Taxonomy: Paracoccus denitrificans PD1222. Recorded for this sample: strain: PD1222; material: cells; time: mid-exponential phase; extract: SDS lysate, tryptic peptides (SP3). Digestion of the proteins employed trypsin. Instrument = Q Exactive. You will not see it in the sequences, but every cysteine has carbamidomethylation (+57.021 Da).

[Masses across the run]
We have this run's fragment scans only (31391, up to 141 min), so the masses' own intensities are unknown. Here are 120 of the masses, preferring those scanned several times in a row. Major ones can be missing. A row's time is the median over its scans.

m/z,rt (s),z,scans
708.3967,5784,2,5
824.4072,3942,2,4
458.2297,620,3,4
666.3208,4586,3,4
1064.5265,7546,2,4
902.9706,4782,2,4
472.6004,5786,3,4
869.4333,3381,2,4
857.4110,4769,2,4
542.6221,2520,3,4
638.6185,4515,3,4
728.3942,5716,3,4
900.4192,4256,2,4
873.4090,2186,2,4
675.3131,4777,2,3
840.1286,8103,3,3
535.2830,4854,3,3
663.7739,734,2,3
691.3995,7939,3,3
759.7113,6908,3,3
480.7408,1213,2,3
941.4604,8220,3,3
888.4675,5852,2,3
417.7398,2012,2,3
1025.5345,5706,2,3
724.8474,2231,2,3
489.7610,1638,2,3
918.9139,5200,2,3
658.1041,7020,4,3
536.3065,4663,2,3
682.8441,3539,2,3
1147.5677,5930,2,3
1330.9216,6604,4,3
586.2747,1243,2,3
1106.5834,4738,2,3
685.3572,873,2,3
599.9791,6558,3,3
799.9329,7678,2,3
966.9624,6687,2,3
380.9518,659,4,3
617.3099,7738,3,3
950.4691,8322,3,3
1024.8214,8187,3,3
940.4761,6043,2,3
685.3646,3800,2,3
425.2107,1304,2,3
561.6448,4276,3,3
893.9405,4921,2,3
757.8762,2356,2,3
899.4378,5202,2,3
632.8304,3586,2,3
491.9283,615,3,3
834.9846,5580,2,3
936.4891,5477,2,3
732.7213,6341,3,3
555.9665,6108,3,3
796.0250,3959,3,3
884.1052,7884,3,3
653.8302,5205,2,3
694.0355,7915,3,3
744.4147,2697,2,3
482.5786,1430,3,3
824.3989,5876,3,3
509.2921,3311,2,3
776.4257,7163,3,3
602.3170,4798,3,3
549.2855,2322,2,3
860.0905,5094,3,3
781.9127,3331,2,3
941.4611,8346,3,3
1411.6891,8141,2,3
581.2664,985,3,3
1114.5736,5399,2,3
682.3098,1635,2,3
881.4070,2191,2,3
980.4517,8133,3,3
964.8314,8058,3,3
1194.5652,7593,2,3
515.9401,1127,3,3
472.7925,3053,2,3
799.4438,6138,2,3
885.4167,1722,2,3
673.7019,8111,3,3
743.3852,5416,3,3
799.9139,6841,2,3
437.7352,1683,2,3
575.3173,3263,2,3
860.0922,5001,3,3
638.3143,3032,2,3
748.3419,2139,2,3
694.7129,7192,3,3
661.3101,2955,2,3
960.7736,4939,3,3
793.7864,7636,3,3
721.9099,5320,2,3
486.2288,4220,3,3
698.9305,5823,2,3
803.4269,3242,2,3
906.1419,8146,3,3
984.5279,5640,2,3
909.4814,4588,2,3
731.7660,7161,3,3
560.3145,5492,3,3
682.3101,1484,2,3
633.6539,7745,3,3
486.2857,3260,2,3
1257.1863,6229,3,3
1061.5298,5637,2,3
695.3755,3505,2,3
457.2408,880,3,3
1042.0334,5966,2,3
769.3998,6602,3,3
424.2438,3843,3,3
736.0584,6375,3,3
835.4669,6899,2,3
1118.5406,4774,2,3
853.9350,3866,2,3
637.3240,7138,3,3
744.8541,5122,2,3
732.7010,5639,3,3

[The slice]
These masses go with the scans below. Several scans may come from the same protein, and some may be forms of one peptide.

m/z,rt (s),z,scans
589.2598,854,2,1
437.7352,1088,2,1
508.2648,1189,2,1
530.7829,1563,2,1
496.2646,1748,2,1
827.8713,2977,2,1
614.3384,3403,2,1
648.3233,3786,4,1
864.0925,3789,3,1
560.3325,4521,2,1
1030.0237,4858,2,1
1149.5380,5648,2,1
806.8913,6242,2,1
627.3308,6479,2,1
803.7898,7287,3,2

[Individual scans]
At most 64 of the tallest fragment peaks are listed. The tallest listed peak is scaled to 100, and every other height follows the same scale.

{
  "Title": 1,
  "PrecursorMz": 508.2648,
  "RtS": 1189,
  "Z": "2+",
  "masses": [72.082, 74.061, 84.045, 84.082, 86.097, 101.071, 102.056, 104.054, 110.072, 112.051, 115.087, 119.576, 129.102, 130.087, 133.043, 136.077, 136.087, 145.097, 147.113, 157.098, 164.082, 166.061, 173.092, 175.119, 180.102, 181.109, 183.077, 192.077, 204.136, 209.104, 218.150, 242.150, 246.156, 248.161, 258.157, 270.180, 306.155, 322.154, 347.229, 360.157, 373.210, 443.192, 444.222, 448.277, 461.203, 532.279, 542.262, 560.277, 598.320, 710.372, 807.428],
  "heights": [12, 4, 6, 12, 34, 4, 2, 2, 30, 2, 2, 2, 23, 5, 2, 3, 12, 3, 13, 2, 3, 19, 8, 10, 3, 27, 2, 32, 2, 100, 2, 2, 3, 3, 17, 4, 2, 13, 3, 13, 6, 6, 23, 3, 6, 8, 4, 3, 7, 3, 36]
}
Candidates, best first:
#1 AHPFDTVTK (very high)
Peak identities:
ion	m/z
b2	209.104
y7	807.428
imm. H	110.072
a2	181.109
y1-H2O	129.102
y1	147.113
PFD internal	360.157
imm. V	72.082
imm. K-NH3	84.082
PFDT internal	461.203
y1-NH3	130.087
imm. T	74.061
y2	248.161
y4	448.277
y6	710.372
y3	347.229
b3	306.155

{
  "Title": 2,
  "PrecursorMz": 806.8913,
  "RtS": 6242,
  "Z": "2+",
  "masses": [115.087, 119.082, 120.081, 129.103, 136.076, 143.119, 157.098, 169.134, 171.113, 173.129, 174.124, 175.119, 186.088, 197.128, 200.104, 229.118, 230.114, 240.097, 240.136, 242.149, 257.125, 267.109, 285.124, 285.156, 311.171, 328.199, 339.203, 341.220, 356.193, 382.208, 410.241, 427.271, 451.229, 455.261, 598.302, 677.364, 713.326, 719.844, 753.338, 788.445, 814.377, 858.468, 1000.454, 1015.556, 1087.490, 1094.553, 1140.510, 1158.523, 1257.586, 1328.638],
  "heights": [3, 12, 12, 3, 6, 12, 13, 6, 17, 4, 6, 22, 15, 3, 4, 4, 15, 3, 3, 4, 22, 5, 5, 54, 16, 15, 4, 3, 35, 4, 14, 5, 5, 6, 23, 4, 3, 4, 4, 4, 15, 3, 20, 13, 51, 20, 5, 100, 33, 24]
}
Candidates, best first:
#1 VGQAVASWTDFFER (very high)
Peak identities:
ion	m/z
y9	1158.523
b3	285.156
y8	1087.490
b4	356.193
y10	1257.586
y11	1328.638
y4	598.302
GQA internal	257.125
y1	175.119
y7	1000.454
AV internal	171.113
a4	328.199
y6	814.377
GQ internal	186.088
b2	157.098
imm. F	120.081
AV-CO internal	143.119
b5	455.261
y9-H2O	1140.510
y3	451.229
AVA internal	242.149
y12-H2O^2	719.844
QA internal	200.104
y5	713.326
a2	129.103

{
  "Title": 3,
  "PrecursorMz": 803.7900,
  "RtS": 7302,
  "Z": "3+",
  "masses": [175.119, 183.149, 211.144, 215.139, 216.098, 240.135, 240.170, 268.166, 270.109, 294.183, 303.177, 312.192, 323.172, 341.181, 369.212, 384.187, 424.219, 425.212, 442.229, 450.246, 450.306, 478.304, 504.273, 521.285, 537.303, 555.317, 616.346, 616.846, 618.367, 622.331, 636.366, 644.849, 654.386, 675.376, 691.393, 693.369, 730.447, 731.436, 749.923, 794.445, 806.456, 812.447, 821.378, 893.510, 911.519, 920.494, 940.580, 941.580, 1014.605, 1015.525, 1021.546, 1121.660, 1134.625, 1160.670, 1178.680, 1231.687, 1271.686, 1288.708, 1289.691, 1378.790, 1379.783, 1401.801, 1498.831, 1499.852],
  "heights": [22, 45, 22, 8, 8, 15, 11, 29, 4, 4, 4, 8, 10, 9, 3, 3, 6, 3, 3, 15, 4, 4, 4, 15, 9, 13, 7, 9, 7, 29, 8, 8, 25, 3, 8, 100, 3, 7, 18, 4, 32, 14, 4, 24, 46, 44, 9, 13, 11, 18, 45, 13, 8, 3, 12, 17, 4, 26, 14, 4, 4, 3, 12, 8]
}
Candidates, best first:
#1 EKPGSVTLVPIGPLTNIATAFQR (very high)
Peak identities:
ion	m/z
y6	693.369
b9	911.519
PI-CO internal	183.149
y9	1021.546
y8	920.494
y7	806.456
y5	622.331
PIG internal	268.166
y12	1288.708
b9-H2O	893.510
y1	175.119
PI internal	211.144
y14^2	749.923
y11	1231.687
y4	521.285
y3	450.246
b2-H2O	240.135
b8	812.447
b11	1121.660
PGSVTL internal	555.317
b12	1178.680
y14	1498.831
b7-H2O^2	341.181
y11^2+i	616.846
y12^2	644.849
y10	1134.625
PLT internal	312.192
TL internal	215.139
TN internal	216.098
y11^2	616.346
y2	303.177
PLT-H2O internal	294.183
y12-NH3	1271.686
PIGPL internal	478.304
b8-H2O	794.445
y13	1401.801
PGSVT internal	442.229
b12-H2O	1160.670
GPLT internal	369.212

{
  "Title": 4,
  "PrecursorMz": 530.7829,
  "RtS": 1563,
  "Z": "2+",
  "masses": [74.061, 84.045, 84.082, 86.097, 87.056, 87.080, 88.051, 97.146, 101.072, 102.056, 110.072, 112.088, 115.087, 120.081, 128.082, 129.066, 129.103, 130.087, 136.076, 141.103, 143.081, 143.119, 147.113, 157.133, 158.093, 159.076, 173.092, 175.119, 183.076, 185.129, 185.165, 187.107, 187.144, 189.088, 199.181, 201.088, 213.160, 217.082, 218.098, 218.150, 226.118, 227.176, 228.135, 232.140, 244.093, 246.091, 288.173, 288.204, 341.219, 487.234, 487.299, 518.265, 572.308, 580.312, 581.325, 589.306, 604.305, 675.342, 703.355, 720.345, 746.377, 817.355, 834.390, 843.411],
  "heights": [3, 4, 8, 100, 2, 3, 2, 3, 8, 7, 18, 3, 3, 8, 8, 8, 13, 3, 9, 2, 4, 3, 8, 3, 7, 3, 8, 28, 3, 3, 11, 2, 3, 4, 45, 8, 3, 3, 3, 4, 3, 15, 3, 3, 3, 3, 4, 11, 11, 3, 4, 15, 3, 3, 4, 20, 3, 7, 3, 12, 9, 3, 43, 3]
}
Candidates, best first:
#1 IINMASQAGR (very high)
Peak identities:
ion	m/z
imm. L/I	86.097
a2	199.181
y8	834.390
y1	175.119
y6	589.306
y5	518.265
b2	227.176
y7	720.345
b3	341.219
AG internal	129.066
imm. Q	101.072
y1-NH3	158.093
imm. Q-NH3	84.045
NM internal	246.091
NM-CO internal	218.098
imm. R-NH3	112.088
IN internal	228.135
y8-NH3	817.355
AS internal	159.076
y2	232.140
imm. N	87.056

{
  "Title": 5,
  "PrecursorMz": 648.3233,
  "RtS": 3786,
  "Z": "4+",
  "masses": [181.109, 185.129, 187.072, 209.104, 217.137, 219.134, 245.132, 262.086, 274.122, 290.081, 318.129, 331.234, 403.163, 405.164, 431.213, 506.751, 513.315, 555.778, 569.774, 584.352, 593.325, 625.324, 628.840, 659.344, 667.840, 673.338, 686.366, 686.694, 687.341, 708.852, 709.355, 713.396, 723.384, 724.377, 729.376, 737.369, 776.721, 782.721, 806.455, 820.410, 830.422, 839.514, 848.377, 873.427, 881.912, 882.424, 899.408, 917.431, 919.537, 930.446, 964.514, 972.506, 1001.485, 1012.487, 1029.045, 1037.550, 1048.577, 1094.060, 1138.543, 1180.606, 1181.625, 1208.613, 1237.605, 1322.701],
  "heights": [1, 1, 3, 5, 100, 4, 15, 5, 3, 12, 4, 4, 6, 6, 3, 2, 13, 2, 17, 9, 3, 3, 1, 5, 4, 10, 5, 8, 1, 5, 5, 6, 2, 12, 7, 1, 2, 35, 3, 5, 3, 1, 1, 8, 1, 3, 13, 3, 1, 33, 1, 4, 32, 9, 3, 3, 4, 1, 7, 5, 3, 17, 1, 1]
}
Candidates, best first:
#1 MICELAGRPDLPVHAGCEAPLQR (very high)
Peak identities:
ion	m/z
a2	217.137
y21^3	782.721
y8	930.446
y9	1001.485
y10^2	569.774
b2	245.132
y4	513.315
CE internal	290.081
y13^2	724.377
y5	584.352
y7	873.427
y20^3	729.376
y10	1138.543
ICE internal	403.163
y6	713.396
b3	405.164
HA internal	209.104
y19^3	686.366
CE-CO internal	262.086
y22^3	820.410
y12^2	667.840
y18^2	972.506
y19^2	1029.045
y15^2	830.422
IC internal	274.122
LA internal	185.129
y11	1237.605
HA-CO internal	181.109

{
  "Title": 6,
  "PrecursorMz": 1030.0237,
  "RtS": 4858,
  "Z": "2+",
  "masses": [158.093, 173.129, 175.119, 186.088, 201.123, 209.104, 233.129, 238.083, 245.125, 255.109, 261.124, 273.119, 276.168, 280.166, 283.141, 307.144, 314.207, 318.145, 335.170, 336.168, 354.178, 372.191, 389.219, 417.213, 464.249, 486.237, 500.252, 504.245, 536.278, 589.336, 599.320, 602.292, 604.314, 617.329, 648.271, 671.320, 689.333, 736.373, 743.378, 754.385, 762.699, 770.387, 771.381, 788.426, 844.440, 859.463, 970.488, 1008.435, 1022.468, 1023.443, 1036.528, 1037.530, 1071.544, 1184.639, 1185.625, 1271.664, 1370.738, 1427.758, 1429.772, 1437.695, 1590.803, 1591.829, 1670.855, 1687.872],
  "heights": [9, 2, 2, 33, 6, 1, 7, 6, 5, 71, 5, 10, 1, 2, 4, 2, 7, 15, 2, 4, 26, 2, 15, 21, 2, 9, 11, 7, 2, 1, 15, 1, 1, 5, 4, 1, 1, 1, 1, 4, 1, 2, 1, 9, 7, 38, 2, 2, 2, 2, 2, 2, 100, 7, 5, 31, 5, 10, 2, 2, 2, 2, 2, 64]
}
Candidates, best first:
#1 NASVPYGVSIPDAPNLSTTR (very high)
Peak identities:
ion	m/z
y10	1071.544
b3-H2O	255.109
y16	1687.872
y8	859.463
b2	186.088
y12	1271.664
b4-H2O	354.178
VPYG internal	417.213
PYG internal	318.145
y14	1427.758
b3	273.119
a2	158.093
y7	788.426
PYGVS internal	504.245
PY-CO internal	233.129
y11	1184.639
y16^2	844.440
SI internal	201.123
PYGVSI internal	617.329
PY internal	261.124
y13	1370.738
a3	245.125
APN internal	283.141
y4	464.249
SI-CO internal	173.129
y15	1590.803
b10-H2O	970.488
y1	175.119
y10^2	536.278
b8-H2O	770.387
b4	372.191
y16-NH3	1670.855
b7-H2O	671.320
b8-NH3	771.381
b7	689.333
y2	276.168

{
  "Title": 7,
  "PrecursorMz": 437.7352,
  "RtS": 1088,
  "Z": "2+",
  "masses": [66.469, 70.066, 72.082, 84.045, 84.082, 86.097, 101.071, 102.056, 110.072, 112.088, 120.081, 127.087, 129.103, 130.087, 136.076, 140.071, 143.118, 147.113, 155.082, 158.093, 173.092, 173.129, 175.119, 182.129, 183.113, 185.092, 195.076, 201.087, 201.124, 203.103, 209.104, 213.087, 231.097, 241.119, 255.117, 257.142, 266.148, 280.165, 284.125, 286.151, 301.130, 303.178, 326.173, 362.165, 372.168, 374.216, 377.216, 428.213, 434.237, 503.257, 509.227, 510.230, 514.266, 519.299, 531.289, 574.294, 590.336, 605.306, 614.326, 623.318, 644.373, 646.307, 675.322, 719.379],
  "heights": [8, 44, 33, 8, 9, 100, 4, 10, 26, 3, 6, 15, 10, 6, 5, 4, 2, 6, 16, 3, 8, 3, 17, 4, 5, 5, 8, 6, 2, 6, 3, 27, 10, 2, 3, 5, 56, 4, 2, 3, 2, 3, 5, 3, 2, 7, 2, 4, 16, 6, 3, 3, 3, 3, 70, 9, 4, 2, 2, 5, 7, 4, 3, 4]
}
Candidates, best first:
#1 ETLPGTTR (very high)
Peak identities:
ion	m/z
imm. L/I	86.097
y5	531.289
y5^2	266.148
imm. P	70.066
b2-H2O	213.087
y1	175.119
y4	434.237
PG internal	155.082
PG-CO internal	127.087
b2	231.097
a1	102.056
imm. E-H2O	84.045
y6	644.373
a2	203.103
b3-H2O	326.173
y5-H2O^2	257.142
y1-NH3	158.093
y5-NH3	514.266
imm. R-NH3	112.088
y3	377.216

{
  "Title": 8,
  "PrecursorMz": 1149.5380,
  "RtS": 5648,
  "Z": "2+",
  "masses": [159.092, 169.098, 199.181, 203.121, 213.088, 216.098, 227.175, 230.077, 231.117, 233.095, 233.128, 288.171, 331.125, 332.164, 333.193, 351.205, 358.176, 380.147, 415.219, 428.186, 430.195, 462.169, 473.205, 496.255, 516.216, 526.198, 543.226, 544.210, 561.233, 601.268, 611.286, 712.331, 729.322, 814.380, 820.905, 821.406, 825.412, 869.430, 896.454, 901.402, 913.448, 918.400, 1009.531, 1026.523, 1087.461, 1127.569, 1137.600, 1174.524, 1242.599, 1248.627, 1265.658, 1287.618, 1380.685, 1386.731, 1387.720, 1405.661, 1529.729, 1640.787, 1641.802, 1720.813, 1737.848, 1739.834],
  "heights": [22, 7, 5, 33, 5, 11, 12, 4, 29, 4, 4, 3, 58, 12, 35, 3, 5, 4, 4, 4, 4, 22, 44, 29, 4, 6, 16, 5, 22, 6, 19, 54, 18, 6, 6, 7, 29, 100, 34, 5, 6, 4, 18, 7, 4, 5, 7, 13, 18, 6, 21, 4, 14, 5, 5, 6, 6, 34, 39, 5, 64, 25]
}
Candidates, best first:
#1 VMTNDPPYDQQLAITDYWK (very high)
Peak identities:
ion	m/z
y14^2	869.430
y14	1737.848
TND internal	331.125
y5	712.331
DPPY internal	473.205
y13+i	1641.802
y2	333.193
y13	1640.787
y7	896.454
a2	203.121
y6	825.412
y3	496.255
b2	231.117
MTND internal	462.169
b5	561.233
imm. W	159.092
y10	1265.658
y4	611.286
PPYDQQ internal	729.322
y8	1009.531
b5-H2O	543.226
y11	1380.685
b3	332.164
TN internal	216.098
y13^2+i	821.406
y9	1137.600
y10-NH3	1248.627
y13^2	820.905
b5-NH3	544.210
y14-NH3	1720.813
PPY internal	358.176
DP internal	213.088
TDY internal	380.147
b8	918.400
MT internal	233.095
ND internal	230.077

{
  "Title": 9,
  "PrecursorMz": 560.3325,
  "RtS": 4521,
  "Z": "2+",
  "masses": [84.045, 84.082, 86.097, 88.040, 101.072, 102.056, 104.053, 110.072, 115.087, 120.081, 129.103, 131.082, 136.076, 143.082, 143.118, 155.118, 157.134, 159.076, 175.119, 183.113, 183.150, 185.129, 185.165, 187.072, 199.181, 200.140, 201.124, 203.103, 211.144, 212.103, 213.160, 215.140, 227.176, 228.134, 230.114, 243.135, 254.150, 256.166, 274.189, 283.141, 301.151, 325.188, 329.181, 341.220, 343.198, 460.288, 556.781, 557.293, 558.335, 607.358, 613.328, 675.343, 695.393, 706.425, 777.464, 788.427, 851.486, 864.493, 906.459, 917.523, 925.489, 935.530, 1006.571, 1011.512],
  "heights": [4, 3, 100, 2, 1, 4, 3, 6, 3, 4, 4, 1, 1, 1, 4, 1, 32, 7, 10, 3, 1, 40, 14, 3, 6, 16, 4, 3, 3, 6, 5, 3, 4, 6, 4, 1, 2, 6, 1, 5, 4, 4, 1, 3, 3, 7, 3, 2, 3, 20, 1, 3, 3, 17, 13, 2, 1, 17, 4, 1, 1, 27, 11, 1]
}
Candidates, best first:
#1 IAASAVFSVVR (very high)
Peak identities:
ion	m/z
imm. L/I	86.097
b2	185.129
a2	157.134
y9	935.530
y5	607.358
y8	864.493
y6	706.425
y7	777.464
y10	1006.571
y1	175.119
AS internal	159.076
y4	460.288
AAS-H2O internal	212.103
b3	256.166
AASA internal	301.151
imm. F	120.081
b4-H2O	325.188
AAS internal	230.114
AA-CO internal	115.087
b4	343.198
AS-CO internal	131.082
y2	274.189
y9-H2O	917.523
AA internal	143.082
ASAV internal	329.181
Likely co-fragmented peptide: NLILLTCGVHGNVIR (3+), giving b2 228.134, b3 341.220, y5 558.335, y6 695.393, y8 851.486, y9 1011.512

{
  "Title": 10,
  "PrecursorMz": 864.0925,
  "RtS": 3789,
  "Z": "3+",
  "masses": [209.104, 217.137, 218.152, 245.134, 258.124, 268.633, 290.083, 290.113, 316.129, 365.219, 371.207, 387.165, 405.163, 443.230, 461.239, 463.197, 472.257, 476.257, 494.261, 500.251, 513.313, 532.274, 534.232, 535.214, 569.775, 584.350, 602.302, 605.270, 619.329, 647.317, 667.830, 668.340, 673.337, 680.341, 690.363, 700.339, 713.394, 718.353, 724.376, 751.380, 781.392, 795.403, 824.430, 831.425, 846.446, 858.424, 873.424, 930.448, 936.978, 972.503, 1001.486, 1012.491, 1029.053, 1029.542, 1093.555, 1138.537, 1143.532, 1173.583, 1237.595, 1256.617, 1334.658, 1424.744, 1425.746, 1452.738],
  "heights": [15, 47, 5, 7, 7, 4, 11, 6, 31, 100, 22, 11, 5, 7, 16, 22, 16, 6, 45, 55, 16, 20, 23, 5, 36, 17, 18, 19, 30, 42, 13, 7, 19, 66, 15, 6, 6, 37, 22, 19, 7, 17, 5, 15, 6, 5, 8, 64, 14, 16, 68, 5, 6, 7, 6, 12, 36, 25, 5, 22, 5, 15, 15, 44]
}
Same neutral mass as scan 5, at another charge and at about the same time. Shared peaks include scan 5's y9, y10, y10^2, y11, y12^2, y13^2, y18^2 and y19^2.
Candidates, best first:
#1 MICELAGRPDLPVHAGCEAPLQR (very high)
Peak identities:
ion	m/z
y9	1001.486
y8	930.448
a2	217.137
b13	1452.738
b13-NH3^2	718.353
b10	1143.532
y10^2	569.775
y21^2	1173.583
b11	1256.617
y13^2	724.376
b14^2	795.403
y5	584.350
y18^2	972.503
y4	513.313
a13+i	1425.746
a13	1424.744
HA internal	209.104
y17^2	936.978
y12^2	667.830
y10	1138.537
CE internal	290.083
y7	873.424
b2	245.134
b12-H2O^2	668.340
y19^2	1029.053
y6	713.394
y20^2	1093.555
p-NH3^3	858.424
b3	405.163
y12	1334.658
y11	1237.595

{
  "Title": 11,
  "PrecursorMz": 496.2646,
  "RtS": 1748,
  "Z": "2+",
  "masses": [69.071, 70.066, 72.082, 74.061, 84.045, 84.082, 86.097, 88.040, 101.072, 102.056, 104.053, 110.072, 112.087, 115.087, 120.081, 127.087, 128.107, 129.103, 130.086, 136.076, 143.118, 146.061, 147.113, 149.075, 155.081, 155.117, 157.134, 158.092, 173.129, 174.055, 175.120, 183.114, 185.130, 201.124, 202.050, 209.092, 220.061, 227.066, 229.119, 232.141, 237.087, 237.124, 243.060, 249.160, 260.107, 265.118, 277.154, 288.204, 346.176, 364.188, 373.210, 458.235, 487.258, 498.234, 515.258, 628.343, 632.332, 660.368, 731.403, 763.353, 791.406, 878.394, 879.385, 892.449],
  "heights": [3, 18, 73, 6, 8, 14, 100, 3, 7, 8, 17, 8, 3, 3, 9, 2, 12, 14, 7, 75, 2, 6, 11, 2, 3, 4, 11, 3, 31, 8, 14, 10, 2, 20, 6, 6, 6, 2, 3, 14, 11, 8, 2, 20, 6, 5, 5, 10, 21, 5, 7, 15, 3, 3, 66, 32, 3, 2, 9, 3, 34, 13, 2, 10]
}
Candidates, best first:
#1 VTYLGPEGR (very high)
Peak identities:
ion	m/z
imm. L/I	86.097
imm. Y	136.076
imm. V	72.082
y5	515.258
y7	791.406
y6	628.343
a2	173.129
b3-H2O	346.176
YL-CO internal	249.160
b2	201.124
imm. P	70.066
y4	458.235
y1	175.120
y2	232.141
b2-H2O	183.114
y8	892.449
TY-CO internal	237.124
imm. E	102.056
imm. E-H2O	84.045
imm. T	74.061
b3	364.188
TY internal	265.118
YL internal	277.154
imm. R-NH3	112.087
p-H2O^2	487.258
y5-NH3	498.234
y1-NH3	158.092
GP internal	155.081
GP-CO internal	127.087

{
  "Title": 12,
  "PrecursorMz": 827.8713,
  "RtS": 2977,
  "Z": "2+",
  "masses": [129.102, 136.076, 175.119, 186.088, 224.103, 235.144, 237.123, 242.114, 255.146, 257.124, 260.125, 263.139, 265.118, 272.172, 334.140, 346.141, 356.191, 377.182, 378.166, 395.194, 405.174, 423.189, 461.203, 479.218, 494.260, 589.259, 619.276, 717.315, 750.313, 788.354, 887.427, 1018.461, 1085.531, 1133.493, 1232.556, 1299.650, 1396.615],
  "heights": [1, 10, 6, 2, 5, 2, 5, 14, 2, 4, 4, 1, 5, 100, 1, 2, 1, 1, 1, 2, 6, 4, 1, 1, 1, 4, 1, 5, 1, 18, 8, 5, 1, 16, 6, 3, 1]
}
Candidates, best first:
#1 ASTYVDMVAQSDDPR (very high)
Peak identities:
ion	m/z
y2	272.172
y7	788.354
y10	1133.493
b3-H2O	242.114
imm. Y	136.076
y8	887.427
y11	1232.556
b4-H2O	405.174
y1	175.119
y6	717.315
y9	1018.461
TY-CO internal	237.123
TY internal	265.118
b4	423.189
b3	260.125
y5	589.259
a4	395.194
y2-NH3	255.146
YV-CO internal	235.144
VDM internal	346.141
b7-H2O	750.313
b6-H2O	619.276
YVD internal	378.166
YV internal	263.139

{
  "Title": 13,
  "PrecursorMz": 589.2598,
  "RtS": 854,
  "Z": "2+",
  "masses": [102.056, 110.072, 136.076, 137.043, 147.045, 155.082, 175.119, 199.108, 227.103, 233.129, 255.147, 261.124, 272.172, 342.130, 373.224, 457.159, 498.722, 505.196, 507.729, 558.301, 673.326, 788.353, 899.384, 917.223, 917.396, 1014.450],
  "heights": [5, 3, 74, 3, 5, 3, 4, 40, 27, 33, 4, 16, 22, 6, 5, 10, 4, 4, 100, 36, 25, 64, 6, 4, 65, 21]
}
Candidates, best first:
#1 YPEDDGQTPR (very high)
Peak identities:
ion	m/z
y9^2	507.729
imm. Y	136.076
y8	917.396
y7	788.353
TP internal	199.108
y5	558.301
a2	233.129
PE internal	227.103
y6	673.326
y2	272.172
y9	1014.450
b2	261.124
PEDD internal	457.159
PED internal	342.130
y8-H2O	899.384
imm. E	102.056
y3	373.224
y2-NH3	255.147
y1	175.119
y9-H2O^2	498.722
b4	505.196

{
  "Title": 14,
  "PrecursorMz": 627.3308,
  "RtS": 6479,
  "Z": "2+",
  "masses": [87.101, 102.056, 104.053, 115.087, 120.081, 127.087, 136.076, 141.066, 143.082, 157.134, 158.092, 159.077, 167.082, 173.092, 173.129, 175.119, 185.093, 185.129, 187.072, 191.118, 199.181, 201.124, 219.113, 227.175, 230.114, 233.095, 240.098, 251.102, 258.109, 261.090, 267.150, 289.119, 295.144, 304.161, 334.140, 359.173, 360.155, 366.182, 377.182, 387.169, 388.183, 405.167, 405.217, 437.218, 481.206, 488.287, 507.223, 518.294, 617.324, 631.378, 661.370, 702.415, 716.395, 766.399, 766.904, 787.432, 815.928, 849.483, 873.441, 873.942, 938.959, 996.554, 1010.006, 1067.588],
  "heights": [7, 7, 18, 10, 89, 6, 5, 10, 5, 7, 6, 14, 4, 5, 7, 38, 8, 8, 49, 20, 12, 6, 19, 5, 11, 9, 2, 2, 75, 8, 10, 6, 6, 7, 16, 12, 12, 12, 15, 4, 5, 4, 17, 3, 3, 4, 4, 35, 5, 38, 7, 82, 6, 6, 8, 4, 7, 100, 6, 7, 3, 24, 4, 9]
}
Candidates, best first:
#1 ADAFFALLTER (very high)
Peak identities:
ion	m/z
y7	849.483
imm. F	120.081
y6	702.415
b3	258.109
b2	187.072
y5	631.378
y1	175.119
y4	518.294
y8	996.554
AF-CO internal	191.118
AF internal	219.113
DAF internal	334.140
a2	159.077
LL-CO internal	199.181
AFF internal	366.182
a3	230.114
FF-CO internal	267.150
y9	1067.588
AL internal	185.129
y2	304.161
imm. E	102.056
AL-CO internal	157.134
FF internal	295.144
y1-NH3	158.092
y3-NH3	388.183
LL internal	227.175
b4-H2O	387.169
DAFF internal	481.206
AFFA internal	437.218
b3-H2O	240.098

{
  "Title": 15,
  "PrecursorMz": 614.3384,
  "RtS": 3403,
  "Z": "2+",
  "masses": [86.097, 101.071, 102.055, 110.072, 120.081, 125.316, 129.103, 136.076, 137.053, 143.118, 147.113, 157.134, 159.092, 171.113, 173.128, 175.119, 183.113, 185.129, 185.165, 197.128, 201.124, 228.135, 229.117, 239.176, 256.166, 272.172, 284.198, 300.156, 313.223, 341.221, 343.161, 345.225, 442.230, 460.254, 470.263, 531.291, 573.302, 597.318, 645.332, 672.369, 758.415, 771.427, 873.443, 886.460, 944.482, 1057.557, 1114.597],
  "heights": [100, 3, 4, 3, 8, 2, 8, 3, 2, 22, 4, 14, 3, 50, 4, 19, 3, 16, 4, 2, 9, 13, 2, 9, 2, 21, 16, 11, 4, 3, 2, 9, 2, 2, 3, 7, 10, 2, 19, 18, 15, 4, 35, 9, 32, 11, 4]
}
Candidates, best first:
#1 VALADINADAVR (very high)
Peak identities:
ion	m/z
imm. L/I	86.097
b2	171.113
y8	873.443
y9	944.482
a2	143.118
y6	645.332
y1	175.119
b3	284.198
AL internal	185.129
y7	758.415
AL-CO internal	157.134
IN internal	228.135
y10	1057.557
LAD internal	300.156
y3	345.225
DI-CO internal	201.124
y5	531.291
b5	470.263
DI internal	229.117
y4	460.254
DIN internal	343.161
ALA internal	256.166

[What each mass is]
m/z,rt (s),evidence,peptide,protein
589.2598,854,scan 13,YPEDDGQTPR,"Penicillin amidase, Cysteine peptidase, MEROPS family C59 (A1B0H8)"
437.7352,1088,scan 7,ETLPGTTR,"Penicillin amidase, Cysteine peptidase, MEROPS family C59 (A1B0H8)"
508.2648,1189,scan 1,AHPFDTVTK,"Penicillin amidase, Cysteine peptidase, MEROPS family C59 (A1B0H8)"
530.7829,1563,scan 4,IINMASQAGR,Short-chain dehydrogenase/reductase SDR (A1BBK7)
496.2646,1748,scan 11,VTYLGPEGR,"Penicillin amidase, Cysteine peptidase, MEROPS family C59 (A1B0H8)"
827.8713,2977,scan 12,ASTYVDMVAQSDDPR,"Penicillin amidase, Cysteine peptidase, MEROPS family C59 (A1B0H8)"
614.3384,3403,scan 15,VALADINADAVR,Short-chain dehydrogenase/reductase SDR (A1BBK7)
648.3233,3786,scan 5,MICELAGRPDLPVHAGCEAPLQR,Purine nucleosidase (A1B973)
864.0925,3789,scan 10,MICELAGRPDLPVHAGCEAPLQR,Purine nucleosidase (A1B973)
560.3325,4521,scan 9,IAASAVFSVVR,"Penicillin amidase, Cysteine peptidase, MEROPS family C59 (A1B0H8)"
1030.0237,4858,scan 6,NASVPYGVSIPDAPNLSTTR,"Penicillin amidase, Cysteine peptidase, MEROPS family C59 (A1B0H8)"
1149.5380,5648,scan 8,VMTNDPPYDQQLAITDYWK,"Penicillin amidase, Cysteine peptidase, MEROPS family C59 (A1B0H8)"
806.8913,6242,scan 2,VGQAVASWTDFFER,Purine nucleosidase (A1B973)
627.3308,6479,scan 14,ADAFFALLTER,Purine nucleosidase (A1B973)
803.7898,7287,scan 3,EKPGSVTLVPIGPLTNIATAFQR,Purine nucleosidase (A1B973)

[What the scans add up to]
- Scans 1, 6, 7, 8, 9, 11, 12 and 13: 8 peptides of Penicillin amidase, Cysteine peptidase, MEROPS family C59 (Pden_0911, A1B0H8). These scans cover residues 26-34, 108-117, 143-151, 194-212, 218-225 and 233-278 of its 349 residues.
- Scans 2, 3, 5, 10 and 14: 4 peptides of Purine nucleosidase (Pden_4001, A1B973). These scans cover residues 51-73, 115-137, 213-226 and 296-306 of its 315 residues.
- Scans 4 and 15: 2 peptides of Short-chain dehydrogenase/reductase SDR (Pden_4841, A1BBK7). These scans cover residues 32-43 and 134-143 of its 256 residues.